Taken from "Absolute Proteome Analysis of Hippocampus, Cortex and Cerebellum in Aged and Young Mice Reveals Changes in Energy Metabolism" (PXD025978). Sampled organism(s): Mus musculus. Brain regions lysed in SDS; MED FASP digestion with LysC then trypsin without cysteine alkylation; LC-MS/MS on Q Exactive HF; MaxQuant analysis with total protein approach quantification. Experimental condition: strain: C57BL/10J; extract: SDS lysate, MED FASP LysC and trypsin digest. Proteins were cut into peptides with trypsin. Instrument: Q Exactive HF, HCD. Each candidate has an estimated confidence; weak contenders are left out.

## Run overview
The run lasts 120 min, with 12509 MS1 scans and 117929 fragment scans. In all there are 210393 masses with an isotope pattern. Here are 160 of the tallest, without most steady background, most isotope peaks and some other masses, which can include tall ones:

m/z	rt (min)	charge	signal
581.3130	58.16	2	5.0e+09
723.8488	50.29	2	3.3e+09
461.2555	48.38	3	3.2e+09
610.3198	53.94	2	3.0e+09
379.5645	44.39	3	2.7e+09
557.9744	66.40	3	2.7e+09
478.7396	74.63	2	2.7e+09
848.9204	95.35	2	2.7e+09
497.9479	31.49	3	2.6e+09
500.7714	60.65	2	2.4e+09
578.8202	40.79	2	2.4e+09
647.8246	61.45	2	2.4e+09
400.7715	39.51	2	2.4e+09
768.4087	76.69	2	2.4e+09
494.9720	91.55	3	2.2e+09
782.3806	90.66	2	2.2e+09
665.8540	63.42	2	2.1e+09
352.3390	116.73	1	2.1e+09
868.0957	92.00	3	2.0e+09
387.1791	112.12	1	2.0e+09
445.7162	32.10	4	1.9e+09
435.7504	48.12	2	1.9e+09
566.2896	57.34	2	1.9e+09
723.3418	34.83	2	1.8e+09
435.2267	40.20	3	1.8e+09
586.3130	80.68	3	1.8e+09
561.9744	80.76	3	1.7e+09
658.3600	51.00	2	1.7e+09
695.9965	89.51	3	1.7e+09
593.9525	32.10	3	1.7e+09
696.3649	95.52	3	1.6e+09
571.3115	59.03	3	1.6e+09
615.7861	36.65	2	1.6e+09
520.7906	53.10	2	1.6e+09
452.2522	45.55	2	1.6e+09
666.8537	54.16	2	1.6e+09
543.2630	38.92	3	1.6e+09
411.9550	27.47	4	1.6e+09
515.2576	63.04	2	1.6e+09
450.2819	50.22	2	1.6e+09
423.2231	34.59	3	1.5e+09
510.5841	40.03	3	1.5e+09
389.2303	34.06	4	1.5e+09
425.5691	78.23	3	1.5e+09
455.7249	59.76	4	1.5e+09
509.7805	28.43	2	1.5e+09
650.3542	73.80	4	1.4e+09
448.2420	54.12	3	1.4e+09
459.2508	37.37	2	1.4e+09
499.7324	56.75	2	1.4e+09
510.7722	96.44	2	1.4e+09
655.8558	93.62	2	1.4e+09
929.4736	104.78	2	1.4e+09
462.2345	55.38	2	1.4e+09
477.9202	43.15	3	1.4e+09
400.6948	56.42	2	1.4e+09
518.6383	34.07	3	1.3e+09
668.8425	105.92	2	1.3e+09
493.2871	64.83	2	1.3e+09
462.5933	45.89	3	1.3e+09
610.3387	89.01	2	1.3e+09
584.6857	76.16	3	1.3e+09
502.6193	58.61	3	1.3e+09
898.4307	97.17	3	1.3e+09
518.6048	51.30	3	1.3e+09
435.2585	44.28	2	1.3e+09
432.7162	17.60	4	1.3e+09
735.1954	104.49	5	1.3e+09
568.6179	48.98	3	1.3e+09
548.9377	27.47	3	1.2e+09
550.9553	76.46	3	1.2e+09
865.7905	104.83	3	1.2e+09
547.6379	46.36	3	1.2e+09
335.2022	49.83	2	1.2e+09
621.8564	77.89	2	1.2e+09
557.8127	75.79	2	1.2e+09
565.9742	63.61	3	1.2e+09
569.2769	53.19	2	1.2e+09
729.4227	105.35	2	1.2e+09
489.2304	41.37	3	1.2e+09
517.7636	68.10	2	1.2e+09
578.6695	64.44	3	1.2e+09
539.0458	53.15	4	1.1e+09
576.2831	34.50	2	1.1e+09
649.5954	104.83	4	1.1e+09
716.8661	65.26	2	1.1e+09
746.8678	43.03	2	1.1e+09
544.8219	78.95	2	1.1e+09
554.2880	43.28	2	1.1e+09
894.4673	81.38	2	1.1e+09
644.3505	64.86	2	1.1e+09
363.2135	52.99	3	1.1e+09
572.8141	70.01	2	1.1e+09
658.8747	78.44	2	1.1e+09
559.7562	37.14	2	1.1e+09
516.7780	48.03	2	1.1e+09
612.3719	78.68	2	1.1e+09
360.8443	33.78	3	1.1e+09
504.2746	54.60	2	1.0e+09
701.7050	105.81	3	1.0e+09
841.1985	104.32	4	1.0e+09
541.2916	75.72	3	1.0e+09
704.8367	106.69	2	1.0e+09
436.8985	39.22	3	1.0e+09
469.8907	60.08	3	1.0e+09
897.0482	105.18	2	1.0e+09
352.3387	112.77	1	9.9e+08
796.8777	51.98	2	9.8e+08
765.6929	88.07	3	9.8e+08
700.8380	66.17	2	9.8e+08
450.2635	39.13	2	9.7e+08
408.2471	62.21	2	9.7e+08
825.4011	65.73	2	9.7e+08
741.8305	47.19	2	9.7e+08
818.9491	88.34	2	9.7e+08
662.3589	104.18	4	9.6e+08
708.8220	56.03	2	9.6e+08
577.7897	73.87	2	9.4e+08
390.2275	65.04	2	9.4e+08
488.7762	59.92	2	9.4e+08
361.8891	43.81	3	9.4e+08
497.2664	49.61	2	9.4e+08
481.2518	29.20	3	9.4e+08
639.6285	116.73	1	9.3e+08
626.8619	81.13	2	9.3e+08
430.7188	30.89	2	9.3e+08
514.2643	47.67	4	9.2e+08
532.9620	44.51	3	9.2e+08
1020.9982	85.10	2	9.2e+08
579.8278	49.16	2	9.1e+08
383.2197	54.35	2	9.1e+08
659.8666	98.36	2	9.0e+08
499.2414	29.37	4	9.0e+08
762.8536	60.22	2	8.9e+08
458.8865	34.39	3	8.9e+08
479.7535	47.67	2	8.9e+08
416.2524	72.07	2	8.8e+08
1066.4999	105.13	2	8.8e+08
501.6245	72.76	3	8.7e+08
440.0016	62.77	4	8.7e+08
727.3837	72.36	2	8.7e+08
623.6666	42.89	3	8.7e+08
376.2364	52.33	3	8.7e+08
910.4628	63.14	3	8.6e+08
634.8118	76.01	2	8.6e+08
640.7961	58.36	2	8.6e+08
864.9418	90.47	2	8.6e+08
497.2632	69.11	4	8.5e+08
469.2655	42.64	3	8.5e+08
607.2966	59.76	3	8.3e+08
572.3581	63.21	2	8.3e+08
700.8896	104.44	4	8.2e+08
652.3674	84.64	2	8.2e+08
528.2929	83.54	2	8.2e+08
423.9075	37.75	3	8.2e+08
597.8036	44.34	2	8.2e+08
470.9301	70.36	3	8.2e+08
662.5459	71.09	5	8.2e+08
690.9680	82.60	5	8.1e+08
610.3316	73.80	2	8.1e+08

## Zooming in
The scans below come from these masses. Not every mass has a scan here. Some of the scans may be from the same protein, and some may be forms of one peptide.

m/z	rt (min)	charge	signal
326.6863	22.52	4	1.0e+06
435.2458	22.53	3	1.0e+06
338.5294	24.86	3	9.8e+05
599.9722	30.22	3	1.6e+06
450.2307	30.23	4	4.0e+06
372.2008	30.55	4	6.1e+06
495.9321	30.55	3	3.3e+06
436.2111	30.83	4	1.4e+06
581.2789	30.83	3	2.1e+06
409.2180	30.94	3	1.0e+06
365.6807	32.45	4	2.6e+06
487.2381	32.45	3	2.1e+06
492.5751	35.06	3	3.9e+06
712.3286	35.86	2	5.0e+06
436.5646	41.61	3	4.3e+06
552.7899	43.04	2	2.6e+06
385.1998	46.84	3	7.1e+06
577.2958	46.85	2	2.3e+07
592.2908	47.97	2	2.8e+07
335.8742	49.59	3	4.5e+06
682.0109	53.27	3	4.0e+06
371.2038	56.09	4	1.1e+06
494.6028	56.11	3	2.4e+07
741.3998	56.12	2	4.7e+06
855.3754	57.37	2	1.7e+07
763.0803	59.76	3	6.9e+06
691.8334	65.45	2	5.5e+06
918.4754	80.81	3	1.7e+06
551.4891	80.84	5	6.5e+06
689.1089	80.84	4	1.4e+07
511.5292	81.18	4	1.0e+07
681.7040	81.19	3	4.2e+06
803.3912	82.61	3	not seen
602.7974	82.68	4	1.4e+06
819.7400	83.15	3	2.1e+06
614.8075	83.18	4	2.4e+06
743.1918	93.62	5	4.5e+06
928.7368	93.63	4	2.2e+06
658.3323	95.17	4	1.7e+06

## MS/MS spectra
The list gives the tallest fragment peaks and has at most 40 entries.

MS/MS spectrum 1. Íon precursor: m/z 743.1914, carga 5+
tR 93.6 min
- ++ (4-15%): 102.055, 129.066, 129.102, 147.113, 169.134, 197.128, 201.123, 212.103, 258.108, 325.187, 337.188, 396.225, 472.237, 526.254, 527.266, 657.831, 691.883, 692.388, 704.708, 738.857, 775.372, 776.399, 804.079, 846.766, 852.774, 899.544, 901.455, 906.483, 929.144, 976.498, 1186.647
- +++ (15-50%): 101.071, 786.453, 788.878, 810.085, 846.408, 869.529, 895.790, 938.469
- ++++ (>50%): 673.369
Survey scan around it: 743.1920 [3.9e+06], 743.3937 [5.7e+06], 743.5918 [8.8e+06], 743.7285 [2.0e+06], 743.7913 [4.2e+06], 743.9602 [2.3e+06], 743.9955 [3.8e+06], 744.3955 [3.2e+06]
Rank 1: DIEEHLQRVGHFDPVTRSPLTQEQLIPNLAMK
Probability correct: 90%
Source protein: E3 ubiquitin-protein ligase CHIP (Stub1, Q9WUD1)
Marked peaks:
imm. Q: 101.07
imm. E: 102.06
y1-H2O: 129.10
y1: 147.11
internal PV-CO: 169.13
internal PV: 197.13
a2: 201.12
internal PN: 212.10
internal QE: 258.11
internal IPN: 325.19
y6²⁺: 337.19
internal PNLA: 396.23
internal LTQE: 472.24
b13³⁺: 526.25
internal PNLAM: 527.27
b11²⁺: 657.83
y6: 673.37
b20³⁺: 776.40
y7: 786.45
b13²⁺: 788.88
b21³⁺: 810.09
b22³⁺: 852.77
b23³⁺: 895.79
y8: 899.54
b24³⁺: 938.47

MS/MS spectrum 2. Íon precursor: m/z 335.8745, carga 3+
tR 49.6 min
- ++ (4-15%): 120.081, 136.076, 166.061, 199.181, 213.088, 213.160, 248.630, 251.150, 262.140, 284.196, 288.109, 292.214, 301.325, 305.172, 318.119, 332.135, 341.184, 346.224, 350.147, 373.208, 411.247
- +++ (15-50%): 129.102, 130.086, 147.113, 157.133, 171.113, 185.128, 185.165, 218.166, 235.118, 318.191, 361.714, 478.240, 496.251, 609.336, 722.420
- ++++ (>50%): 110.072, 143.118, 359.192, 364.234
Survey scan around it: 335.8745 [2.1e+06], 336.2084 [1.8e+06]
Rank 1: LAVLLHPDK
Probability correct: 99%
Source protein: DnaJ homolog subfamily C member 27 (Dnajc27, Q8CFP6)
Marked peaks:
imm. H: 110.07
y1-H2O: 129.10
y1-NH3: 130.09
internal AV-CO: 143.12
y1: 147.11
a2: 157.13
internal AV: 171.11
b2: 185.13
internal VL-CO: 185.17
internal PD: 213.09
internal VL: 213.16
internal HP: 235.12
y4²⁺: 248.63
internal LH: 251.15
y2: 262.14
b3: 284.20
y5²⁺: 305.17
y3-H2O: 341.18
internal HPD: 350.15
y3: 359.19
y6²⁺: 361.71
internal LLH: 364.23
y7²⁺: 411.25
y4-H2O: 478.24
y4: 496.25
y5: 609.34
y6: 722.42

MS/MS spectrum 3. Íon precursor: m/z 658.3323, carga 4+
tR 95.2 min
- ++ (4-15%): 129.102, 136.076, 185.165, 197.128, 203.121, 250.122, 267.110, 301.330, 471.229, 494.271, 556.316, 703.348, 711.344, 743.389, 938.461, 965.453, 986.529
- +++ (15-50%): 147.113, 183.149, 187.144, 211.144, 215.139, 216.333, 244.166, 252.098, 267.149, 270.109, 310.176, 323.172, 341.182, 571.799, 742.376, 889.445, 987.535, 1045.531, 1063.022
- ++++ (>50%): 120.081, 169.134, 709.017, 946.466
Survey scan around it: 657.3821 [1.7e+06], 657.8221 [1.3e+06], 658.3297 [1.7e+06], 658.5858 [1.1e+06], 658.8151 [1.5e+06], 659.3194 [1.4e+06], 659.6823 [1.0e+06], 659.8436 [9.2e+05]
Rank 1: FFPIPVEHLEEEIRVRSADDCK isolated at M+1
Probability correct: 60%
Source protein: Receptor-type tyrosine-protein phosphatase epsilon (Ptpre, P49446), if the peptide is right
Marked peaks:
imm. F: 120.08
y1-H2O: 129.10
y1: 147.11
y2: 250.12
y5-H2O²⁺: 267.11
a2: 267.15
y18³⁺: 709.02
b16-H2O²⁺: 987.54
y18²⁺: 1063.02

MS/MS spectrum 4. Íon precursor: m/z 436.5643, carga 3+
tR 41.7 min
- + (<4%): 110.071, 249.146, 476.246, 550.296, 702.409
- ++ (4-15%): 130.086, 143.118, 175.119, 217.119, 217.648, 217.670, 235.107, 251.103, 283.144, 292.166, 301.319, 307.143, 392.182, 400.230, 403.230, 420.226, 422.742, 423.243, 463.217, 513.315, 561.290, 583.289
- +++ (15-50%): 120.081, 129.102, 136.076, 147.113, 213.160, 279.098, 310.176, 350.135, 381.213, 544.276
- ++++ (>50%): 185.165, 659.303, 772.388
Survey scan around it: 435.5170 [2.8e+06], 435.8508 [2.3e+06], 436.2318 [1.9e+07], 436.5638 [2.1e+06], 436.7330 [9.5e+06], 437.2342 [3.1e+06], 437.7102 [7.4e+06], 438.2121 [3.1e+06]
Rank 1: KRDIPDYLCGK
Probability correct: 99%
Source protein: E3 ubiquitin-protein ligase CHIP (Stub1, Q9WUD1)
Marked peaks:
y1-H2O: 129.10
y1-NH3: 130.09
imm. Y: 136.08
y1: 147.11
y3: 307.14
b3: 400.23
y4: 420.23
b4: 513.32
y5: 583.29
Further peaks fit a co-eluting peptide: VLDYAYK, 2+, precursor 436.23. Ions: b2 213.16, y2 310.18, y3 381.21, y4 544.28, y5 659.30, y6 772.39

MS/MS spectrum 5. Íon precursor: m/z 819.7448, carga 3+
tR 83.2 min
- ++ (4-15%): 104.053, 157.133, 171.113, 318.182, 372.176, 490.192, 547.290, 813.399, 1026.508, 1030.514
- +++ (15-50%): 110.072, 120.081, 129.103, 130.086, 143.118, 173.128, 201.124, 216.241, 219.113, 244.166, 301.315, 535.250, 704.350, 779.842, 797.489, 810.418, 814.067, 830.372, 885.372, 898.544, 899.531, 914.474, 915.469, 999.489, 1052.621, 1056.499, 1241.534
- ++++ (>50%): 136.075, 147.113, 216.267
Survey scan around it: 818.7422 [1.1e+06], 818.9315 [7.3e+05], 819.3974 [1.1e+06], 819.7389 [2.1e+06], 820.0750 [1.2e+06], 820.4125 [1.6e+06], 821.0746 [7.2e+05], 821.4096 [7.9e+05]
Rank 1: LRLTVVDTPGYGDAINCRDCFK isolated at M+1
Probability correct: 90%
Source protein: Septin-2 (Septin2, P42208)
Marked peaks:
imm. F: 120.08
y1-H2O: 129.10
y1-NH3: 130.09
imm. Y: 136.08
y1: 147.11
internal TV-CO: 173.13
internal TV: 201.12
internal PGYGD: 490.19
y9²⁺: 535.25
y14²⁺: 779.84
b7: 797.49
parent-H2O³⁺: 813.40
y15²⁺: 830.37
y7: 885.37
b8: 898.54
b19²⁺: 1030.51
b10: 1052.62
y11: 1241.53

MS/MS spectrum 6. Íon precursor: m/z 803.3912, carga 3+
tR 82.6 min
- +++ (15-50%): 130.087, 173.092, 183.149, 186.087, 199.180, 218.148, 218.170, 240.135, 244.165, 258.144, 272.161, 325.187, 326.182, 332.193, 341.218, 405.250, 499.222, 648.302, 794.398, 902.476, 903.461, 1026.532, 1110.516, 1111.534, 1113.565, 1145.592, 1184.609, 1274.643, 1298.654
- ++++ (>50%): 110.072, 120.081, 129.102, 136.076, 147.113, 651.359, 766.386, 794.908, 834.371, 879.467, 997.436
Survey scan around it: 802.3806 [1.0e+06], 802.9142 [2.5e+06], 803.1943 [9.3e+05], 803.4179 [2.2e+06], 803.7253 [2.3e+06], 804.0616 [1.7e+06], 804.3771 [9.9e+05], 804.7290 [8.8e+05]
Rank 1: RGQEFTDYINASFIDGYRQK
Probability correct: 99%
Source protein: Receptor-type tyrosine-protein phosphatase epsilon (Ptpre, P49446)
Marked peaks:
imm. F: 120.08
y1-H2O: 129.10
y1-NH3: 130.09
imm. Y: 136.08
y1: 147.11
internal GQ: 186.09
y2-NH3: 258.14
y5²⁺: 326.18
b8²⁺: 499.22
b11²⁺: 648.30
y5: 651.36
y6: 766.39
b7: 834.37
y7: 879.47
b8: 997.44
y8: 1026.53
b9: 1110.52
y9: 1113.57
y10: 1184.61
y11: 1298.65

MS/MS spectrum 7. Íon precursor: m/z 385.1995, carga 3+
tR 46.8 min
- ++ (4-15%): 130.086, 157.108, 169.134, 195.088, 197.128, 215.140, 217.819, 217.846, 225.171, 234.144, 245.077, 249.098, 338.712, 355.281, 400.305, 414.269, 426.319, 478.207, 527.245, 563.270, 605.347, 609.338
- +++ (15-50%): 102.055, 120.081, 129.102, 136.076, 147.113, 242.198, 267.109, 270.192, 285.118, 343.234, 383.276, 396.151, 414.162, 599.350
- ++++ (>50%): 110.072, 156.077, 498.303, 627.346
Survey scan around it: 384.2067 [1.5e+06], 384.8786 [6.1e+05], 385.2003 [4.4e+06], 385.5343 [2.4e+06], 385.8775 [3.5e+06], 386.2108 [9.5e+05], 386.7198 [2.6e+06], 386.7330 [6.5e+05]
Rank 1: RILDEIEEH
Probability correct: 99%
Source protein: Septin-2 (Septin2, P42208)
Marked peaks:
imm. E: 102.06
imm. H: 110.07
y1: 156.08
a2: 242.20
internal DE: 245.08
y2-H2O: 267.11
b2: 270.19
y2: 285.12
a3: 355.28
b3: 383.28
y3-H2O: 396.15
y3: 414.16
b4: 498.30
y4: 527.25
a5: 599.35
b5-H2O: 609.34
b5: 627.35

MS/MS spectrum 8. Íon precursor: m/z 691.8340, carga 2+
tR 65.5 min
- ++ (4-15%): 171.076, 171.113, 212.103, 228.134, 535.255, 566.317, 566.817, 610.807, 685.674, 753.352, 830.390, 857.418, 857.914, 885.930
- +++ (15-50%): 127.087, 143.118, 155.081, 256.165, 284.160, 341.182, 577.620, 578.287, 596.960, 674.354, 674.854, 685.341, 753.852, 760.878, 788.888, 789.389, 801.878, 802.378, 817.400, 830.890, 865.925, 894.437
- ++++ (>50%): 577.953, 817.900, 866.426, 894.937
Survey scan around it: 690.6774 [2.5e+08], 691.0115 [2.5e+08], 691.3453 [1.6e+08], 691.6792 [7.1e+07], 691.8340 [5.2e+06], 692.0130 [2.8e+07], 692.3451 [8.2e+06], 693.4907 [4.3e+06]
Rank 1: VNSYIEDCIAQK
Probability correct: 60%
Source protein: Vacuolar protein sorting-associated protein 33A (Vps33a, Q9D2N9), if the peptide is right
Marked peaks: none made

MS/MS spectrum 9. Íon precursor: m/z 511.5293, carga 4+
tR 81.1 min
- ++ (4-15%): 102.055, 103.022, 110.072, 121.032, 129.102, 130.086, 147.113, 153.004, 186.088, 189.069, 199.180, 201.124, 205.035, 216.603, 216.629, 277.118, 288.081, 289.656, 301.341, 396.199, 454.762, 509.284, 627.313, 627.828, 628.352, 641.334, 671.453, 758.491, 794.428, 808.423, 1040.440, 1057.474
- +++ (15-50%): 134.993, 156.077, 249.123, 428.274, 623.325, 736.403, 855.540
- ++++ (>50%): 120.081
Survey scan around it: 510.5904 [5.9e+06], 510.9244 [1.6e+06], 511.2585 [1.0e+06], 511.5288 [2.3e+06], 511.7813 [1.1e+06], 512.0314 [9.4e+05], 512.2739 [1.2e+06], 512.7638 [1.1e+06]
Rank 1: EQRLNFGDDIPSALRIAK
Probability correct: 90%
Source protein: E3 ubiquitin-protein ligase CHIP (Stub1, Q9WUD1)
Marked peaks:
a1: 102.06
imm. F: 120.08
y1-H2O: 129.10
y1-NH3: 130.09
y1: 147.11
y2-NH3: 201.12
internal GDD: 288.08
b3-H2O: 396.20
y8²⁺: 428.27
b4-H2O: 509.28
b5-H2O: 623.33
y12²⁺: 628.35
b5: 641.33
y6: 671.45
y7: 758.49
y8: 855.54
b9-H2O: 1057.47

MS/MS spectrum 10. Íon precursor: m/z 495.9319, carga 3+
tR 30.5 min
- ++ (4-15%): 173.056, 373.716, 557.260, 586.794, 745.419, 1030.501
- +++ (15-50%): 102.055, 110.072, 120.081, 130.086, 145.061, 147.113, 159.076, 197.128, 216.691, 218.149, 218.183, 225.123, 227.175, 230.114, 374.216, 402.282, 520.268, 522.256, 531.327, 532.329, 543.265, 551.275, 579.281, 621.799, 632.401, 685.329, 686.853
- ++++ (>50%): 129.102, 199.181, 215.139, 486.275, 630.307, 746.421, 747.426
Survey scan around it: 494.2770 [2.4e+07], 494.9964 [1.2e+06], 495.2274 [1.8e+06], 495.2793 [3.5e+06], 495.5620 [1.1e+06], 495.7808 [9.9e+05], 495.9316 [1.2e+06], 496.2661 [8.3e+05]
Rank 1: IISAAFEERHNAK
Probability correct: 99%
Source protein: Vacuolar protein sorting-associated protein 33A (Vps33a, Q9D2N9)
Marked peaks:
imm. E: 102.06
imm. H: 110.07
imm. F: 120.08
y1-H2O: 129.10
y1-NH3: 130.09
y1: 147.11
a2: 199.18
y2: 218.15
b2: 227.18
internal SAA: 230.11
y9²⁺: 551.28
y10²⁺: 586.79
y11-NH3²⁺: 621.80
y11²⁺: 630.31
y12²⁺: 686.85
y8: 1030.50

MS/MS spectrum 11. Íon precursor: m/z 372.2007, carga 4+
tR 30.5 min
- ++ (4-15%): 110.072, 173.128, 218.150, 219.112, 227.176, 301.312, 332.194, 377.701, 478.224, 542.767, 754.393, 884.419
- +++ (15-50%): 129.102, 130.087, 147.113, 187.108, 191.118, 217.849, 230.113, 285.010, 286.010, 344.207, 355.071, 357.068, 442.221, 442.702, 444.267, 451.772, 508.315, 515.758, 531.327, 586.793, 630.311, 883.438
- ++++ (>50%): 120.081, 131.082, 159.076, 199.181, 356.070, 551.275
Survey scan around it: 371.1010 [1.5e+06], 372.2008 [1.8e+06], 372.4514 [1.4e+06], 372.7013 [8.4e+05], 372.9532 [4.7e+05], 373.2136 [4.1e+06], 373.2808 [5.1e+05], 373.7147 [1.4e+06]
Same neutral mass as scan 10, at another charge and at about the same time. Recurring here: scan 10's b2, y1, y2, y9²⁺, y10²⁺ and y11²⁺.
Rank 1: IISAAFEERHNAK
Probability correct: 99%
Source protein: Vacuolar protein sorting-associated protein 33A (Vps33a, Q9D2N9)
Marked peaks:
imm. H: 110.07
imm. F: 120.08
y1-H2O: 129.10
y1-NH3: 130.09
internal SA-CO: 131.08
y1: 147.11
internal SA: 159.08
internal AF-CO: 191.12
a2: 199.18
y2: 218.15
internal AF: 219.11
b2: 227.18
internal SAA: 230.11
y3: 332.19
y6²⁺: 377.70
y7²⁺: 442.22
y8²⁺: 515.76
y9-NH3²⁺: 542.77
y9²⁺: 551.28
y10²⁺: 586.79
y11²⁺: 630.31
y6: 754.39
y7: 883.44

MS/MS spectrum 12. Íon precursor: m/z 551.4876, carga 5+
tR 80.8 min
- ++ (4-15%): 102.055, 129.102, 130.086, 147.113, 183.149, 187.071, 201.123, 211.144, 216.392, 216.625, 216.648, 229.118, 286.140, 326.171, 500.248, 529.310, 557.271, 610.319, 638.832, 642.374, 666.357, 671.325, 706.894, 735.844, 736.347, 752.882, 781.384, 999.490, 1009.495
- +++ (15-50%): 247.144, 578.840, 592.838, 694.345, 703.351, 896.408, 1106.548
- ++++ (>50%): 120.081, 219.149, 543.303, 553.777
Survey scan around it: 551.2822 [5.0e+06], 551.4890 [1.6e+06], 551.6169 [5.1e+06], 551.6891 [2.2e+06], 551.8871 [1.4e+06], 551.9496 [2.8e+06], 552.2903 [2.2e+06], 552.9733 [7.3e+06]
Rank 1: VRGRLYPWGVVEVENPEHNDFLK
Probability correct: 90%
Source protein: Septin-2 (Septin2, P42208)
Marked peaks:
imm. E: 102.06
b2-NH3²⁺: 120.08
y1-H2O: 129.10
y1-NH3: 130.09
y1: 147.11
y8²⁺: 500.25
b9²⁺: 543.30
y9²⁺: 557.27
b10²⁺: 592.84
b11²⁺: 642.37
y11²⁺: 671.33
b12²⁺: 706.89
y12²⁺: 735.84
y12²⁺ isotope: 736.35
y8: 999.49

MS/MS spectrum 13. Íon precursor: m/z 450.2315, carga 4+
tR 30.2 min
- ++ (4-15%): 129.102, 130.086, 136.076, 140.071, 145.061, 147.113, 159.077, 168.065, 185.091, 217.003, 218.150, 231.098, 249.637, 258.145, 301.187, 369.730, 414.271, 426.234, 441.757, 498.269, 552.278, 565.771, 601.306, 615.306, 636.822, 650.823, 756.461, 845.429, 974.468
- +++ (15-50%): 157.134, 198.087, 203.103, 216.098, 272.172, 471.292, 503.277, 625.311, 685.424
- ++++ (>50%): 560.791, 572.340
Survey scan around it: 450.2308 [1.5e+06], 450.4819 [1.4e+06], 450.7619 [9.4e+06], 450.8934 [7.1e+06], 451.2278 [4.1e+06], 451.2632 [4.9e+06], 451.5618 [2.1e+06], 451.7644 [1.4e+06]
Rank 1: TSWRENREAVAPEPR
Probability correct: 90%
Source protein: Islet cell autoantigen 1 (Ica1, P97411)
Marked peaks:
y4²⁺: 249.64
y2: 272.17
y4: 498.27
y5-NH3: 552.28
y10-H2O²⁺: 560.79
b9²⁺: 565.77
b10²⁺: 615.31
b11²⁺: 650.82
Further peaks fit a co-eluting peptide: GSAITGPVAK, 2+, precursor 450.76. Ions: b2 145.06, y1 147.11, b3 216.10, y2 218.15, y4 414.27, y5 471.29, y6 572.34, y7 685.42, y8 756.46

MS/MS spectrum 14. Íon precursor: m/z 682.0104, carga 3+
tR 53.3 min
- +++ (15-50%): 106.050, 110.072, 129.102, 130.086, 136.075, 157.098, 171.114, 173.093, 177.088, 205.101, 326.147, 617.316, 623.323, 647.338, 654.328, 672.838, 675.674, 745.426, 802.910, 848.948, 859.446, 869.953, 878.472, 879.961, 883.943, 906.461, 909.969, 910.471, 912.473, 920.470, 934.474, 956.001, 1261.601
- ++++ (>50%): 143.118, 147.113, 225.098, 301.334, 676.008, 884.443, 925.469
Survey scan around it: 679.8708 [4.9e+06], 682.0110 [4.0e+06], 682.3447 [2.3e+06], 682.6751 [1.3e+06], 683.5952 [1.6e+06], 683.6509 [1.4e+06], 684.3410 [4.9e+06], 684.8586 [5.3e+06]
Rank 1: SHTIVMLTEVQEREQDK isolated at M+1
Probability correct: 90%
Source protein: Receptor-type tyrosine-protein phosphatase epsilon (Ptpre, P49446)
Marked peaks:
imm. H: 110.07
y1-H2O: 129.10
y1-NH3: 130.09
y1: 147.11
b2: 225.10
b3: 326.15
parent-H2O³⁺: 675.67
parent-NH3³⁺: 676.01
y13²⁺: 802.91
y14²⁺: 859.45
y15²⁺: 909.97
y15²⁺ isotope: 910.47
y10: 1261.60

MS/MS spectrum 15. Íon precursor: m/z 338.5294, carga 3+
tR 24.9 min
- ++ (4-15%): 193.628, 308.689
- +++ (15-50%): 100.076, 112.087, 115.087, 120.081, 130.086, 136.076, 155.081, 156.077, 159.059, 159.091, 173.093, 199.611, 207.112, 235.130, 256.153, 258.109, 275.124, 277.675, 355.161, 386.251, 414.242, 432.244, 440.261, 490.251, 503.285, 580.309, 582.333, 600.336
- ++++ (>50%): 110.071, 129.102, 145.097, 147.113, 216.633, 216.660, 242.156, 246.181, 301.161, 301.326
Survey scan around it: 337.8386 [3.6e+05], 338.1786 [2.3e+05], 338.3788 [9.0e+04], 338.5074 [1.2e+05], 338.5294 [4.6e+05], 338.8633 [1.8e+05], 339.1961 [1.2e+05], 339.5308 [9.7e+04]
Rank 1: GSRLPAADVK
Probability correct: 99%
Source protein: Vacuolar protein sorting-associated protein 33A (Vps33a, Q9D2N9)
Marked peaks:
imm. R-NH3: 112.09
y1-H2O: 129.10
y1-NH3: 130.09
y1: 147.11
y2: 246.18
b5²⁺: 256.15
internal AAD: 258.11
b3: 301.16
internal PAAD: 355.16
a4: 386.25
b4: 414.24
y4: 432.24
y5: 503.29
b6: 582.33
y6: 600.34

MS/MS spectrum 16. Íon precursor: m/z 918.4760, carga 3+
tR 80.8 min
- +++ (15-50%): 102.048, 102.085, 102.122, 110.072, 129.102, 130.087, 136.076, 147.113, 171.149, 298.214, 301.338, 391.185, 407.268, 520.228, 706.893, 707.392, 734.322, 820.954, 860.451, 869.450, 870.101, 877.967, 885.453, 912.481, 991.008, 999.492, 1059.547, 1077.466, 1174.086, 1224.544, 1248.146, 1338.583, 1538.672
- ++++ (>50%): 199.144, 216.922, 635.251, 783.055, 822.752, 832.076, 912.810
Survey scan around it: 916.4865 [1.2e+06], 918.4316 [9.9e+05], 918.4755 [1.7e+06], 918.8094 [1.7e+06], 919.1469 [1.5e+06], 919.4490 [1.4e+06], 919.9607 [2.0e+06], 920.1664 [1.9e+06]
Same neutral mass as scan 12, in a different charge state and at about the same time. Shared peaks include scan 12's b12²⁺, y1 and y8.
Rank 1: VRGRLYPWGVVEVENPEHNDFLK
Probability correct: 90%
Source protein: Septin-2 (Septin2, P42208)
Marked peaks:
imm. H: 110.07
y1-H2O: 129.10
y1-NH3: 130.09
imm. Y: 136.08
y1: 147.11
y3: 407.27
b12²⁺: 706.89
b12²⁺ isotope: 707.39
b14²⁺: 820.95
b15-NH3²⁺: 869.45
b15²⁺: 877.97
y22³⁺: 885.45
parent-H2O³⁺: 912.48
parent-NH3³⁺: 912.81
b17²⁺: 991.01
y8: 999.49
b18²⁺: 1059.55
b20²⁺: 1174.09
y10-H2O: 1224.54

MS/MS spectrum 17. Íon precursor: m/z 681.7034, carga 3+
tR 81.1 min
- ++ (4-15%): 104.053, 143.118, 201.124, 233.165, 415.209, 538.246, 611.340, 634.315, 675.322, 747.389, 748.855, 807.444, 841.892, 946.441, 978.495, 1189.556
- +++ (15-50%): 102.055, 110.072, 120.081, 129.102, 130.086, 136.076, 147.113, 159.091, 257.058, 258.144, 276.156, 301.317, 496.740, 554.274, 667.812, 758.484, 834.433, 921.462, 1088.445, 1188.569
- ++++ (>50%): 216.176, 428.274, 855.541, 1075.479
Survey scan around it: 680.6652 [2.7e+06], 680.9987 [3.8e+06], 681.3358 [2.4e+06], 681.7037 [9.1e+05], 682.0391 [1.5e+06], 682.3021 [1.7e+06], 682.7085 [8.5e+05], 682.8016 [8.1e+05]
The same neutral mass as scan 9, at another charge and at about the same time. Recurring here: scan 9's y1, y7, y8 and y8²⁺.
Rank 1: EQRLNFGDDIPSALRIAK
Probability correct: 60%
Source protein: E3 ubiquitin-protein ligase CHIP (Stub1, Q9WUD1), if the peptide is right
Marked peaks:
a1: 102.06
imm. F: 120.08
y1-H2O: 129.10
y1-NH3: 130.09
y1: 147.11
y2-NH3: 201.12
y8²⁺: 428.27
b9²⁺: 538.25
y7: 758.48
y8: 855.54
b9: 1075.48
b10: 1188.57

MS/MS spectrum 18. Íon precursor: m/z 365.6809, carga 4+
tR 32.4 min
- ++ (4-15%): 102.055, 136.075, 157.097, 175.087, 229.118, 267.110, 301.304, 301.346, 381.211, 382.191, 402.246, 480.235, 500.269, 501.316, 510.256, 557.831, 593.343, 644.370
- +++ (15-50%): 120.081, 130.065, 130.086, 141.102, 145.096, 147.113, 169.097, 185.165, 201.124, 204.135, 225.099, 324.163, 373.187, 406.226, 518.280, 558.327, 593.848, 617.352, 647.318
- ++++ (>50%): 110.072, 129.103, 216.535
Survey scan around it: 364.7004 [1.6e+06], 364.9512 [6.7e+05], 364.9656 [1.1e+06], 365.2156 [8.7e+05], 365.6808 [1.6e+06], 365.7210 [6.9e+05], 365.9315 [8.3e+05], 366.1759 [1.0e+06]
Rank 1: TSHTMAAIHESFK
Probability correct: 90%
Source protein: Islet cell autoantigen 1 (Ica1, P97411)
Marked peaks:
imm. E: 102.06
imm. H: 110.07
imm. F: 120.08
y1-H2O: 129.10
y1-NH3: 130.09
y1: 147.11
y5²⁺: 324.16
y3: 381.21
y4: 510.26
y5: 647.32

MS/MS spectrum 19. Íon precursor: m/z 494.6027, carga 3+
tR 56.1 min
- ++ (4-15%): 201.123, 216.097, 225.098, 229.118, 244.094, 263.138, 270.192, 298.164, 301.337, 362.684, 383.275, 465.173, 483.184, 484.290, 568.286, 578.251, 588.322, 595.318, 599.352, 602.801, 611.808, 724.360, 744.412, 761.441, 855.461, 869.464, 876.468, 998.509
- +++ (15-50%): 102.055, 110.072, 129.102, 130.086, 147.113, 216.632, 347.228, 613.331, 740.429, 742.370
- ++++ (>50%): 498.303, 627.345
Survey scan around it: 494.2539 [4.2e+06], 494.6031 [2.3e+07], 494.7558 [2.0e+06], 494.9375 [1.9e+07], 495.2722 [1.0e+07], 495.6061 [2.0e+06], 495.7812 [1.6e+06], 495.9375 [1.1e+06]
Relative to scan 7, this peptide measures about 328.21 Da heavier. Shared peaks include that scan's b2, b3, b4 and b5. Shifted by that mass: scan 7's y1 to 484.29 (y4 here), y2 to 613.33 (y5 here), y3 to 742.37 (y6 here), y4 to 855.46 (y7 here).
Rank 1: RILDEIEEHSIK
Probability correct: 99%
Source protein: Septin-2 (Septin2, P42208)
Marked peaks:
imm. E: 102.06
imm. H: 110.07
y1-H2O: 129.10
y1-NH3: 130.09
y1: 147.11
internal SI: 201.12
internal HS: 225.10
internal LD: 229.12
b2: 270.19
y5-H2O²⁺: 298.16
y3: 347.23
y6-H2O²⁺: 362.68
b3: 383.28
internal EEHS: 483.18
y4: 484.29
b4: 498.30
b9²⁺: 568.29
y5-H2O: 595.32
a5: 599.35
b10-H2O²⁺: 602.80
b10²⁺: 611.81
y5: 613.33
b5: 627.35
y6-H2O: 724.36
b6: 740.43
y6: 742.37
y7: 855.46
b7: 869.46
b8: 998.51

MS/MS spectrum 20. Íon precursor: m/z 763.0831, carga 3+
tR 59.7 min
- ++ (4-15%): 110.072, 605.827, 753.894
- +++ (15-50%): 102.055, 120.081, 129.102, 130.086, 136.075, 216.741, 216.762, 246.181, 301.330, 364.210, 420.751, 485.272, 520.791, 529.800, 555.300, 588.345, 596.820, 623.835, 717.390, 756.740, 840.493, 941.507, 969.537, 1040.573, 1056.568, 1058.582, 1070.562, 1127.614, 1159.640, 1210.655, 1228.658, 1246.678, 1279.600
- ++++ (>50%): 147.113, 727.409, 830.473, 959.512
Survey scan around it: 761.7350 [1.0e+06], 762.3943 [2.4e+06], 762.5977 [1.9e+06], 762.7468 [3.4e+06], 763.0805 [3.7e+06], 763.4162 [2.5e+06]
Rank 1: IERTVQIEASTVEIEERGVK isolated at M+1
Probability correct: 99%
Source protein: Septin-2 (Septin2, P42208)
Marked peaks:
imm. E: 102.06
y1-H2O: 129.10
y1-NH3: 130.09
y1: 147.11
y2: 246.18
b6²⁺: 364.21
b7²⁺: 420.75
b8²⁺: 485.27
b9²⁺: 520.79
y9²⁺: 529.80
b10-H2O²⁺: 555.30
y5: 588.35
b11-H2O²⁺: 605.83
y11²⁺: 623.84
y6: 717.39
b6: 727.41
parent-H2O³⁺: 756.74
y7: 830.47
b7: 840.49
y8-H2O: 941.51
y8: 959.51
b8: 969.54
b9: 1040.57
y9: 1058.58
b19²⁺: 1070.56
b10: 1127.61
y10: 1159.64
b11-H2O: 1210.66
b11: 1228.66

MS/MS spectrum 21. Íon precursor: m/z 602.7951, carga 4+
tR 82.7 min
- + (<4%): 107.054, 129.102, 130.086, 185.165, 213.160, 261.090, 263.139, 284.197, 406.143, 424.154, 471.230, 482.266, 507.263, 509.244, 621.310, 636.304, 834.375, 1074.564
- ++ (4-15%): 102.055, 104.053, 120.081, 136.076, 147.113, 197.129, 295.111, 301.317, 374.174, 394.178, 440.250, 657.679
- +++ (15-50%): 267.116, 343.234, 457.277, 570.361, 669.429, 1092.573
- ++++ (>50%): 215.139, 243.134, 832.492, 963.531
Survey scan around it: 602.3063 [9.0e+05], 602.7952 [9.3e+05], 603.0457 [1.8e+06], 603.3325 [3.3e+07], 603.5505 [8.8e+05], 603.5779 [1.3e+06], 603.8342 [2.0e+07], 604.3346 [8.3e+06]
Rank 1: RGQEFTDYINASFIDGYRQK
Probability correct: 60%
Source protein: Receptor-type tyrosine-protein phosphatase epsilon (Ptpre, P49446), if the peptide is right
Marked peaks:
imm. E: 102.06
imm. F: 120.08
y1-H2O: 129.10
y1-NH3: 130.09
imm. Y: 136.08
y1: 147.11
b4: 471.23
b7: 834.38
Further peaks fit a co-eluting peptide: LEMYVLNPVK, 2+, precursor 603.33. Ions: b2 243.13, y3 343.23, b3 374.17, y4 457.28, y5 570.36, b5 636.30, y6 669.43, y7 832.49, y8 963.53, y9 1092.57

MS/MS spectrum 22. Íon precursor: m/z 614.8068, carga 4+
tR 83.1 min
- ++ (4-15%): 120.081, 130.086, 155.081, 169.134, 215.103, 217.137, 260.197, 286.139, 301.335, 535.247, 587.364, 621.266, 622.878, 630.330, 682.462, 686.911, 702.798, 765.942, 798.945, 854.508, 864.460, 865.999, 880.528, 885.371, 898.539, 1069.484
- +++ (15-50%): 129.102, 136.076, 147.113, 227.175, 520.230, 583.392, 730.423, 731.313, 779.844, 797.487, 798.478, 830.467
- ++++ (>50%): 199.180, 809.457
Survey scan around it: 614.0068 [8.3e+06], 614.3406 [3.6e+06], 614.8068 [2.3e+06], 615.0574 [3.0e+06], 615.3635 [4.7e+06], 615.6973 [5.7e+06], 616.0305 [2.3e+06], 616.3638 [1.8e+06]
Rank 1: LRLTVVDTPGYGDAINCRDCFK
Probability correct: 90%
Source protein: Septin-2 (Septin2, P42208)
Marked peaks:
imm. F: 120.08
y1-H2O: 129.10
y1-NH3: 130.09
imm. Y: 136.08
y1: 147.11
y14³⁺: 520.23
y9²⁺: 535.25
b5: 583.39
y11²⁺: 621.27
b6: 682.46
y12²⁺: 702.80
y13²⁺: 731.31
y14²⁺: 779.84
b7: 797.49
b8-H2O: 880.53
y7: 885.37
b8: 898.54
y9: 1069.48

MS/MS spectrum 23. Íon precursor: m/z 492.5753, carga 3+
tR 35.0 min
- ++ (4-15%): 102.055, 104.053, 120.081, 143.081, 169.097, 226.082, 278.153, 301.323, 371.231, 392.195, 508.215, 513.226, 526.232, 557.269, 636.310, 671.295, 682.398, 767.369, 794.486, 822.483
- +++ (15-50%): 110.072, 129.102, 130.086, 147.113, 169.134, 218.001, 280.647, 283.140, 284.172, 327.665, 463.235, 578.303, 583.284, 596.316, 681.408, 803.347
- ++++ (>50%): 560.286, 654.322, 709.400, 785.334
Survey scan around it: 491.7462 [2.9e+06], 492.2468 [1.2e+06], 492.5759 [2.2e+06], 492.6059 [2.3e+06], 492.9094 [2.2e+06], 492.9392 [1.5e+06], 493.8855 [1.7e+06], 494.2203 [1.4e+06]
Rank 1: ENMRTGNLPANMK
Probability correct: 99%
Source protein: Receptor-type tyrosine-protein phosphatase epsilon (Ptpre, P49446)
Marked peaks:
a1: 102.06
imm. M: 104.05
y1-H2O: 129.10
y1-NH3: 130.09
y1: 147.11
b2-H2O: 226.08
y2: 278.15
y5²⁺: 280.65
internal PAN: 283.14
y3: 392.20
y4: 463.24
b4-H2O: 513.23
y5: 560.29
b6-H2O: 671.30
b7-H2O: 785.33
b7: 803.35

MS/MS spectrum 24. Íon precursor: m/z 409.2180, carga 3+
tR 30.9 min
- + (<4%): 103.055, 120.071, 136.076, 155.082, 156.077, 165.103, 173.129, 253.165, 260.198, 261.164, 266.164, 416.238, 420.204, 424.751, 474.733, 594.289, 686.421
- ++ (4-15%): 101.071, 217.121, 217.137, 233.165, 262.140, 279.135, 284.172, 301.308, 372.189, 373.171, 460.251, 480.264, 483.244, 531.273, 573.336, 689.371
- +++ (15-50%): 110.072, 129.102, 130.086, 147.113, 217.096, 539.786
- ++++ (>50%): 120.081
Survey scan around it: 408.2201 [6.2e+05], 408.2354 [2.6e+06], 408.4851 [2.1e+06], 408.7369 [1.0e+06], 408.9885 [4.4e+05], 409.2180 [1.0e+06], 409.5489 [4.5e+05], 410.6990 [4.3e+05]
Rank 1: FLRSQGFQDK
Probability correct: 90%
Source protein: Islet cell autoantigen 1 (Ica1, P97411)
Marked peaks:
imm. Q: 101.07
imm. F: 120.08
y1-H2O: 129.10
y1-NH3: 130.09
y1: 147.11
a2: 233.17
y2: 262.14
y3-H2O: 372.19
y3-NH3: 373.17
y8-NH3²⁺: 474.73
y8²⁺: 483.24
y9-NH3²⁺: 531.27
y9²⁺: 539.79
y5: 594.29
b6: 689.37

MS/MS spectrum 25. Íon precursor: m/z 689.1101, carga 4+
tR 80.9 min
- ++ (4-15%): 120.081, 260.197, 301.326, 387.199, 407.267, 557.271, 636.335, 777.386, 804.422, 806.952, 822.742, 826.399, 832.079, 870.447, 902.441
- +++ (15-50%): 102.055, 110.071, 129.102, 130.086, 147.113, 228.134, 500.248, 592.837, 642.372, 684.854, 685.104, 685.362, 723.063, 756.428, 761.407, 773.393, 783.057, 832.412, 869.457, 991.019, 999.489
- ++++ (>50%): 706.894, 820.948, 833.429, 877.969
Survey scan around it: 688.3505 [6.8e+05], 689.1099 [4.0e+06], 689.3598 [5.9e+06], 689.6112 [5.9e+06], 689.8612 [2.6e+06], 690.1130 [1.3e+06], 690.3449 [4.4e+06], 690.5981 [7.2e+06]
Same neutral mass as scan 16, in a different charge state and at about the same time. The peaks in common include scan 16's b12²⁺, b14²⁺, b15²⁺, b17²⁺, y1, y3 and y8.
Rank 1: VRGRLYPWGVVEVENPEHNDFLK
Probability correct: 99%
Source protein: Septin-2 (Septin2, P42208)
Marked peaks:
imm. E: 102.06
imm. H: 110.07
b2-NH3²⁺: 120.08
y1-H2O: 129.10
y1-NH3: 130.09
y1: 147.11
y2: 260.20
y6²⁺: 387.20
y3: 407.27
y8²⁺: 500.25
y9²⁺: 557.27
b10²⁺: 592.84
y5: 636.34
b11²⁺: 642.37
parent-NH3⁴⁺: 684.85
parent-NH3⁴⁺ isotope: 685.10
b12²⁺: 706.89
b13²⁺: 756.43
y6: 773.39
b20³⁺: 783.06
b14²⁺: 820.95
y14-NH3²⁺: 826.40
b21³⁺: 832.08
b21³⁺ isotope: 832.41
b15-NH3²⁺: 869.46
b15²⁺: 877.97
y7: 902.44
b17²⁺: 991.02
y8: 999.49

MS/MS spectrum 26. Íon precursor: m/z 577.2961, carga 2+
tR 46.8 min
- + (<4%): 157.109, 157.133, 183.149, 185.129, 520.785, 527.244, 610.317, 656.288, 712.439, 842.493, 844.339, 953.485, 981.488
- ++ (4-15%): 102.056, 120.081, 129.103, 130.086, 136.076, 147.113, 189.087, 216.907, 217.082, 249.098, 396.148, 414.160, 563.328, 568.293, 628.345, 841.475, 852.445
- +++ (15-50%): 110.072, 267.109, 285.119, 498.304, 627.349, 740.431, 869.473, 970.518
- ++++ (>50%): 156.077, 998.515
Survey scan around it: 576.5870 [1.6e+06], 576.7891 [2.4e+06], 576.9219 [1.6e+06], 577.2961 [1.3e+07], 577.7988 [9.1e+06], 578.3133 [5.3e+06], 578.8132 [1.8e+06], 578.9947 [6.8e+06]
Same neutral mass as scan 7, at another charge and at about the same time. Recurring here: scan 7's b4, b5, y1, y2, y3 and y4.
Rank 1: RILDEIEEH
Probability correct: 99%
Source protein: Septin-2 (Septin2, P42208)
Marked peaks:
imm. E: 102.06
imm. H: 110.07
y1: 156.08
y2-H2O: 267.11
y2: 285.12
y3-H2O: 396.15
y3: 414.16
b4: 498.30
y4: 527.24
parent-H2O²⁺: 568.29
b5-NH3: 610.32
b5: 627.35
y5: 656.29
a6: 712.44
b6: 740.43
a7: 841.48
b7-NH3: 852.45
b7: 869.47
a8: 970.52
b8-NH3: 981.49
b8: 998.52

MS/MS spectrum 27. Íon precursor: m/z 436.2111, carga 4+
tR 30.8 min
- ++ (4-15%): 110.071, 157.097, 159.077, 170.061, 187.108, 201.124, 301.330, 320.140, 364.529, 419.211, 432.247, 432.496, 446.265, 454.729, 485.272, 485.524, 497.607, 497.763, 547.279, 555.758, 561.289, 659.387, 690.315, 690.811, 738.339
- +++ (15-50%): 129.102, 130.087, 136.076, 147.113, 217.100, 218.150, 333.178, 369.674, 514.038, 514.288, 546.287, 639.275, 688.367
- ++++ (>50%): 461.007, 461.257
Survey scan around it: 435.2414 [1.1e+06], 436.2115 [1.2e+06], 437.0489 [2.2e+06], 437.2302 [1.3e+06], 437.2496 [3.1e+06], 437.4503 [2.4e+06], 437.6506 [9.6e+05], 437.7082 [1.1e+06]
Rank 1: KEDEHVVASDADLDAK
Probability correct: 99%
Source protein: Islet cell autoantigen 1 (Ica1, P97411)
Marked peaks:
imm. H: 110.07
y1-H2O: 129.10
y1-NH3: 130.09
y1: 147.11
y2-NH3: 201.12
y2: 218.15
b5²⁺: 320.14
y3: 333.18
b6²⁺: 369.67
b7²⁺: 419.21
y4: 446.27
b8²⁺: 454.73
b10²⁺: 555.76
y5: 561.29
b5: 639.28
b6: 738.34

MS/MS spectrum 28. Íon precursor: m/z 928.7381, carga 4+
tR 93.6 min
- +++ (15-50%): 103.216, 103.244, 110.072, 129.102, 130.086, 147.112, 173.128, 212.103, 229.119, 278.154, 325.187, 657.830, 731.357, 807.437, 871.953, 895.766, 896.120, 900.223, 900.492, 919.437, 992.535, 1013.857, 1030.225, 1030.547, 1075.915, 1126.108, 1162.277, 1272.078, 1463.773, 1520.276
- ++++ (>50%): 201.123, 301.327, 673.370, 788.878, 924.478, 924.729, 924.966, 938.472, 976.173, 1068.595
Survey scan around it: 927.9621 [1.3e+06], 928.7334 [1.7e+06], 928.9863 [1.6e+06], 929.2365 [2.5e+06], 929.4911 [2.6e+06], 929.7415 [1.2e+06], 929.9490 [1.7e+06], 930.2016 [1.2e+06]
The same neutral mass as scan 1, in a different charge state and at about the same time. The peaks in common include that scan's b11²⁺, b13²⁺, b24³⁺, y1 and y6.
Rank 1: DIEEHLQRVGHFDPVTRSPLTQEQLIPNLAMK
Probability correct: 90%
Source protein: E3 ubiquitin-protein ligase CHIP (Stub1, Q9WUD1)
Marked peaks:
imm. H: 110.07
y1-H2O: 129.10
y1-NH3: 130.09
y1: 147.11
a2: 201.12
internal PN: 212.10
b2: 229.12
y2: 278.15
internal IPN: 325.19
b11²⁺: 657.83
y6: 673.37
b12²⁺: 731.36
b13²⁺: 788.88
parent-NH3⁴⁺: 924.48
parent-NH3⁴⁺ isotope: 924.73
b24³⁺: 938.47
b25³⁺: 976.17
y26³⁺: 992.54
b26³⁺: 1013.86
y27³⁺: 1030.23
y19²⁺: 1068.60
y28³⁺: 1075.92
y20²⁺: 1126.11
b26²⁺: 1520.28

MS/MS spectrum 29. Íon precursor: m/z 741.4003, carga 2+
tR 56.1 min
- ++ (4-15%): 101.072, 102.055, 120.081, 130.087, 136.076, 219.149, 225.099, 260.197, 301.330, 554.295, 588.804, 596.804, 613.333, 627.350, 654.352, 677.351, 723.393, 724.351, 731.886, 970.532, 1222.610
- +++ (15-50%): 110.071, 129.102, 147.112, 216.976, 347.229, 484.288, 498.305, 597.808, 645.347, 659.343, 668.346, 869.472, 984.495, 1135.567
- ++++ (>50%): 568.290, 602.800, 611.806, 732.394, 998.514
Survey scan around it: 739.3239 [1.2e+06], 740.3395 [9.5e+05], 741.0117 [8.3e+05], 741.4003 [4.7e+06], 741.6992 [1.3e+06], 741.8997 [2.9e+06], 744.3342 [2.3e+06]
Same neutral mass as scan 19, in a different charge state and at about the same time. Shared peaks include scan 19's b7, b8, b9²⁺, b10²⁺, y1, y3, y4 and y5.
Rank 1: RILDEIEEHSIK
Probability correct: 99%
Source protein: Septin-2 (Septin2, P42208)
Marked peaks:
imm. E: 102.06
imm. H: 110.07
y1-H2O: 129.10
y1-NH3: 130.09
y1: 147.11
internal HS: 225.10
y2: 260.20
y3: 347.23
y4: 484.29
b4: 498.31
b9²⁺: 568.29
y10-H2O²⁺: 597.81
b10-H2O²⁺: 602.80
b10²⁺: 611.81
y5: 613.33
b5: 627.35
y11-H2O²⁺: 654.35
b11-H2O²⁺: 659.34
b11²⁺: 668.35
parent-H2O²⁺: 732.39
b7: 869.47
y8: 984.50
b8: 998.51
b9: 1135.57
b10: 1222.61

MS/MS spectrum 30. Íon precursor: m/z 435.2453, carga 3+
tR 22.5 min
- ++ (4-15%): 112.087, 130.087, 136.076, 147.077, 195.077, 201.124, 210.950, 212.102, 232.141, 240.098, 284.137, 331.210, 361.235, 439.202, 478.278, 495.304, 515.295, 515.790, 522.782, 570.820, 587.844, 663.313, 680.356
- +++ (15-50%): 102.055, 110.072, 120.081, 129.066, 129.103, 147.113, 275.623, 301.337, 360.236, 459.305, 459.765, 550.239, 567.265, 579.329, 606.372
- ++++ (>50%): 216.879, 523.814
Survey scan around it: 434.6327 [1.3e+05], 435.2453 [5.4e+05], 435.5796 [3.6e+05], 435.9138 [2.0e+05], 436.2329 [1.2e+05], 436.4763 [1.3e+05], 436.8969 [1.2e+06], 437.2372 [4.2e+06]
Rank 1: EQGNRLFVGRK
Probability correct: 99%
Source protein: E3 ubiquitin-protein ligase CHIP (Stub1, Q9WUD1)
Marked peaks:
a1: 102.06
imm. R-NH3: 112.09
imm. F: 120.08
y1-H2O: 129.10
y1-NH3: 130.09
y1: 147.11
b2-H2O: 240.10
b5-H2O²⁺: 284.14
y3: 360.24
y4: 459.31
y8²⁺: 495.30
y9²⁺: 523.81
b5-H2O: 567.27
y10-NH3²⁺: 579.33
y10²⁺: 587.84
y5: 606.37

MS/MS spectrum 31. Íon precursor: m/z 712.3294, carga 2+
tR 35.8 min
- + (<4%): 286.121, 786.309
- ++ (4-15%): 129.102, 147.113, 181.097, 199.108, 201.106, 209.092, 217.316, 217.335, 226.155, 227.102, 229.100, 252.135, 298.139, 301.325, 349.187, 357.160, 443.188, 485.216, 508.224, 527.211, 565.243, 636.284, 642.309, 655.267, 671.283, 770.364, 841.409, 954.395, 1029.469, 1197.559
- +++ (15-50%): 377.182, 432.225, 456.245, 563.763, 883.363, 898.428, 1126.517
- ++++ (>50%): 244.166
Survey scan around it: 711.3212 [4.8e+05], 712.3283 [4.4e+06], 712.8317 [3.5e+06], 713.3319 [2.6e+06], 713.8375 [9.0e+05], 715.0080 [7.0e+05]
Rank 1: EPAPMGAQGEPDPK
Probability correct: 99%
Source protein: Islet cell autoantigen 1 (Ica1, P97411)
Marked peaks:
y1-H2O: 129.10
y1: 147.11
a2: 199.11
internal PM-CO: 201.11
b2-H2O: 209.09
y2-H2O: 226.16
b2: 227.10
internal PM: 229.10
y2: 244.17
internal PMG: 286.12
b3: 298.14
internal APMG: 357.16
b4-H2O: 377.18
y4: 456.25
internal PMGAQ: 485.22
b5-H2O: 508.22
y11²⁺: 563.76
b6-H2O: 565.24
b7-H2O: 636.28
y6: 642.31
y7: 770.36
y8: 841.41
y9: 898.43
y10: 1029.47
y11: 1126.52
y12: 1197.56

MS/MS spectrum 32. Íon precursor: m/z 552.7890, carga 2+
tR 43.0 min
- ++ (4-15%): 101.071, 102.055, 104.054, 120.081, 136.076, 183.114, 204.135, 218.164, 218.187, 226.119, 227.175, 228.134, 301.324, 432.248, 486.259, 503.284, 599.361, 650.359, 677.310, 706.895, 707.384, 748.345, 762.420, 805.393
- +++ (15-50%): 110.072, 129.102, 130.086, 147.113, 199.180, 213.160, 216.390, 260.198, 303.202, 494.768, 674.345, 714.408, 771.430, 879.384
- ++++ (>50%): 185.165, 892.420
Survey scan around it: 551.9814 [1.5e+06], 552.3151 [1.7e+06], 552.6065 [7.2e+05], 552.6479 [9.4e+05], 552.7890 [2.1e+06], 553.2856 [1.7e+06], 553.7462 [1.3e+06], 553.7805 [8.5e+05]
Rank 1: VISMGNAEVGK
Probability correct: 99%
Source protein: DnaJ homolog subfamily C member 27 (Dnajc27, Q8CFP6)
Marked peaks:
imm. E: 102.06
imm. M: 104.05
y1-H2O: 129.10
y1-NH3: 130.09
y1: 147.11
a2: 185.17
y2: 204.14
b2: 213.16
y3: 303.20
y4: 432.25
y5-NH3: 486.26
y5: 503.28
y7: 674.35
y8: 805.39
y9: 892.42

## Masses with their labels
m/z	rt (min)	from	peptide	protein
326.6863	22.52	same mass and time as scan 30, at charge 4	EQGNRLFVGRK	Stub1
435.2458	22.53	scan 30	EQGNRLFVGRK	Stub1
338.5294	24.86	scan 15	GSRLPAADVK	Vps33a
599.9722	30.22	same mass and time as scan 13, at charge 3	TSWRENREAVAPEPR	Ica1
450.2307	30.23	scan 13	TSWRENREAVAPEPR	Ica1
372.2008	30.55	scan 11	IISAAFEERHNAK	Vps33a
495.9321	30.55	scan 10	IISAAFEERHNAK	Vps33a
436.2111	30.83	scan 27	KEDEHVVASDADLDAK	Ica1
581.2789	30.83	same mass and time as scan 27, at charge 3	KEDEHVVASDADLDAK	Ica1
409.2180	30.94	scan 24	FLRSQGFQDK	Ica1
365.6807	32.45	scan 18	TSHTMAAIHESFK	Ica1
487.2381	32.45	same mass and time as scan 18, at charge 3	TSHTMAAIHESFK	Ica1
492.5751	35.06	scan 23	ENMRTGNLPANMK	Ptpre
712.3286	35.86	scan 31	EPAPMGAQGEPDPK	Ica1
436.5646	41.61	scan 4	KRDIPDYLCGK	Stub1
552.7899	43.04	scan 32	VISMGNAEVGK	Dnajc27
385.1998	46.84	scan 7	RILDEIEEH	Septin2
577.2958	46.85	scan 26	RILDEIEEH	Septin2
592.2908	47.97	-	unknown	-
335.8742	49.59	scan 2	LAVLLHPDK	Dnajc27
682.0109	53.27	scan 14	SHTIVMLTEVQEREQDK isolated at M+1	Ptpre
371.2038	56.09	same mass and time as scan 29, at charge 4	RILDEIEEHSIK	Septin2
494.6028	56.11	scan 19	RILDEIEEHSIK	Septin2
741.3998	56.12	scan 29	RILDEIEEHSIK	Septin2
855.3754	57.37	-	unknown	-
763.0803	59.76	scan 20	IERTVQIEASTVEIEERGVK isolated at M+1	Septin2
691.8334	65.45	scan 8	VNSYIEDCIAQK (uncertain)	Vps33a, if the peptide is right
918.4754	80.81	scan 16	VRGRLYPWGVVEVENPEHNDFLK	Septin2
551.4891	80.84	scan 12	VRGRLYPWGVVEVENPEHNDFLK	Septin2
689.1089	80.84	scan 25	VRGRLYPWGVVEVENPEHNDFLK	Septin2
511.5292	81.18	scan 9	EQRLNFGDDIPSALRIAK	Stub1
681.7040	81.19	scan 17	EQRLNFGDDIPSALRIAK (uncertain)	Stub1, if the peptide is right
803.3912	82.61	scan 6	RGQEFTDYINASFIDGYRQK	Ptpre
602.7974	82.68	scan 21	RGQEFTDYINASFIDGYRQK (uncertain)	Ptpre, if the peptide is right
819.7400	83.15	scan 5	LRLTVVDTPGYGDAINCRDCFK isolated at M+1	Septin2
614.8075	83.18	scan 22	LRLTVVDTPGYGDAINCRDCFK	Septin2
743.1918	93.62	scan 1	DIEEHLQRVGHFDPVTRSPLTQEQLIPNLAMK	Stub1
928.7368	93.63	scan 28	DIEEHLQRVGHFDPVTRSPLTQEQLIPNLAMK	Stub1
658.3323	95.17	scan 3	FFPIPVEHLEEEIRVRSADDCK isolated at M+1 (uncertain)	Ptpre, if the peptide is right

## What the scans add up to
- Scans 1, 4, 9, 28 and 30: 4 peptides of E3 ubiquitin-protein ligase CHIP (Stub1, Q9WUD1). These scans cover residues 32-42, 127-144, 225-235 and 257-288 of its 304 residues. Scan 17 may belong here too.
- Scans 2 and 32: 2 peptides of DnaJ homolog subfamily C member 27 (Dnajc27, Q8CFP6). These scans cover residues 19-29 and 240-248 of its 273 residues.
- Scans 5, 7, 12, 16, 19, 20, 22, 25, 26 and 29: 5 peptides of Septin-2 (Septin2, P42208). These scans cover residues 75-116, 198-209 and 253-275 of its 361 residues.
- Scans 6, 14 and 23: 3 peptides of Receptor-type tyrosine-protein phosphatase epsilon (Ptpre, P49446). These scans cover residues 440-452, 473-492 and 518-534 of its 699 residues. Scans 3 and 21 may belong here too.
- Scans 10, 11 and 15: 2 peptides of Vacuolar protein sorting-associated protein 33A (Vps33a, Q9D2N9). These scans cover residues 68-77 and 319-331 of its 598 residues. Scan 8 may belong here too.
- Scans 13, 18, 24, 27 and 31: 5 peptides of Islet cell autoantigen 1 (Ica1, P97411). These scans cover residues 43-58, 96-105, 244-256, 284-298 and 400-413 of its 478 residues.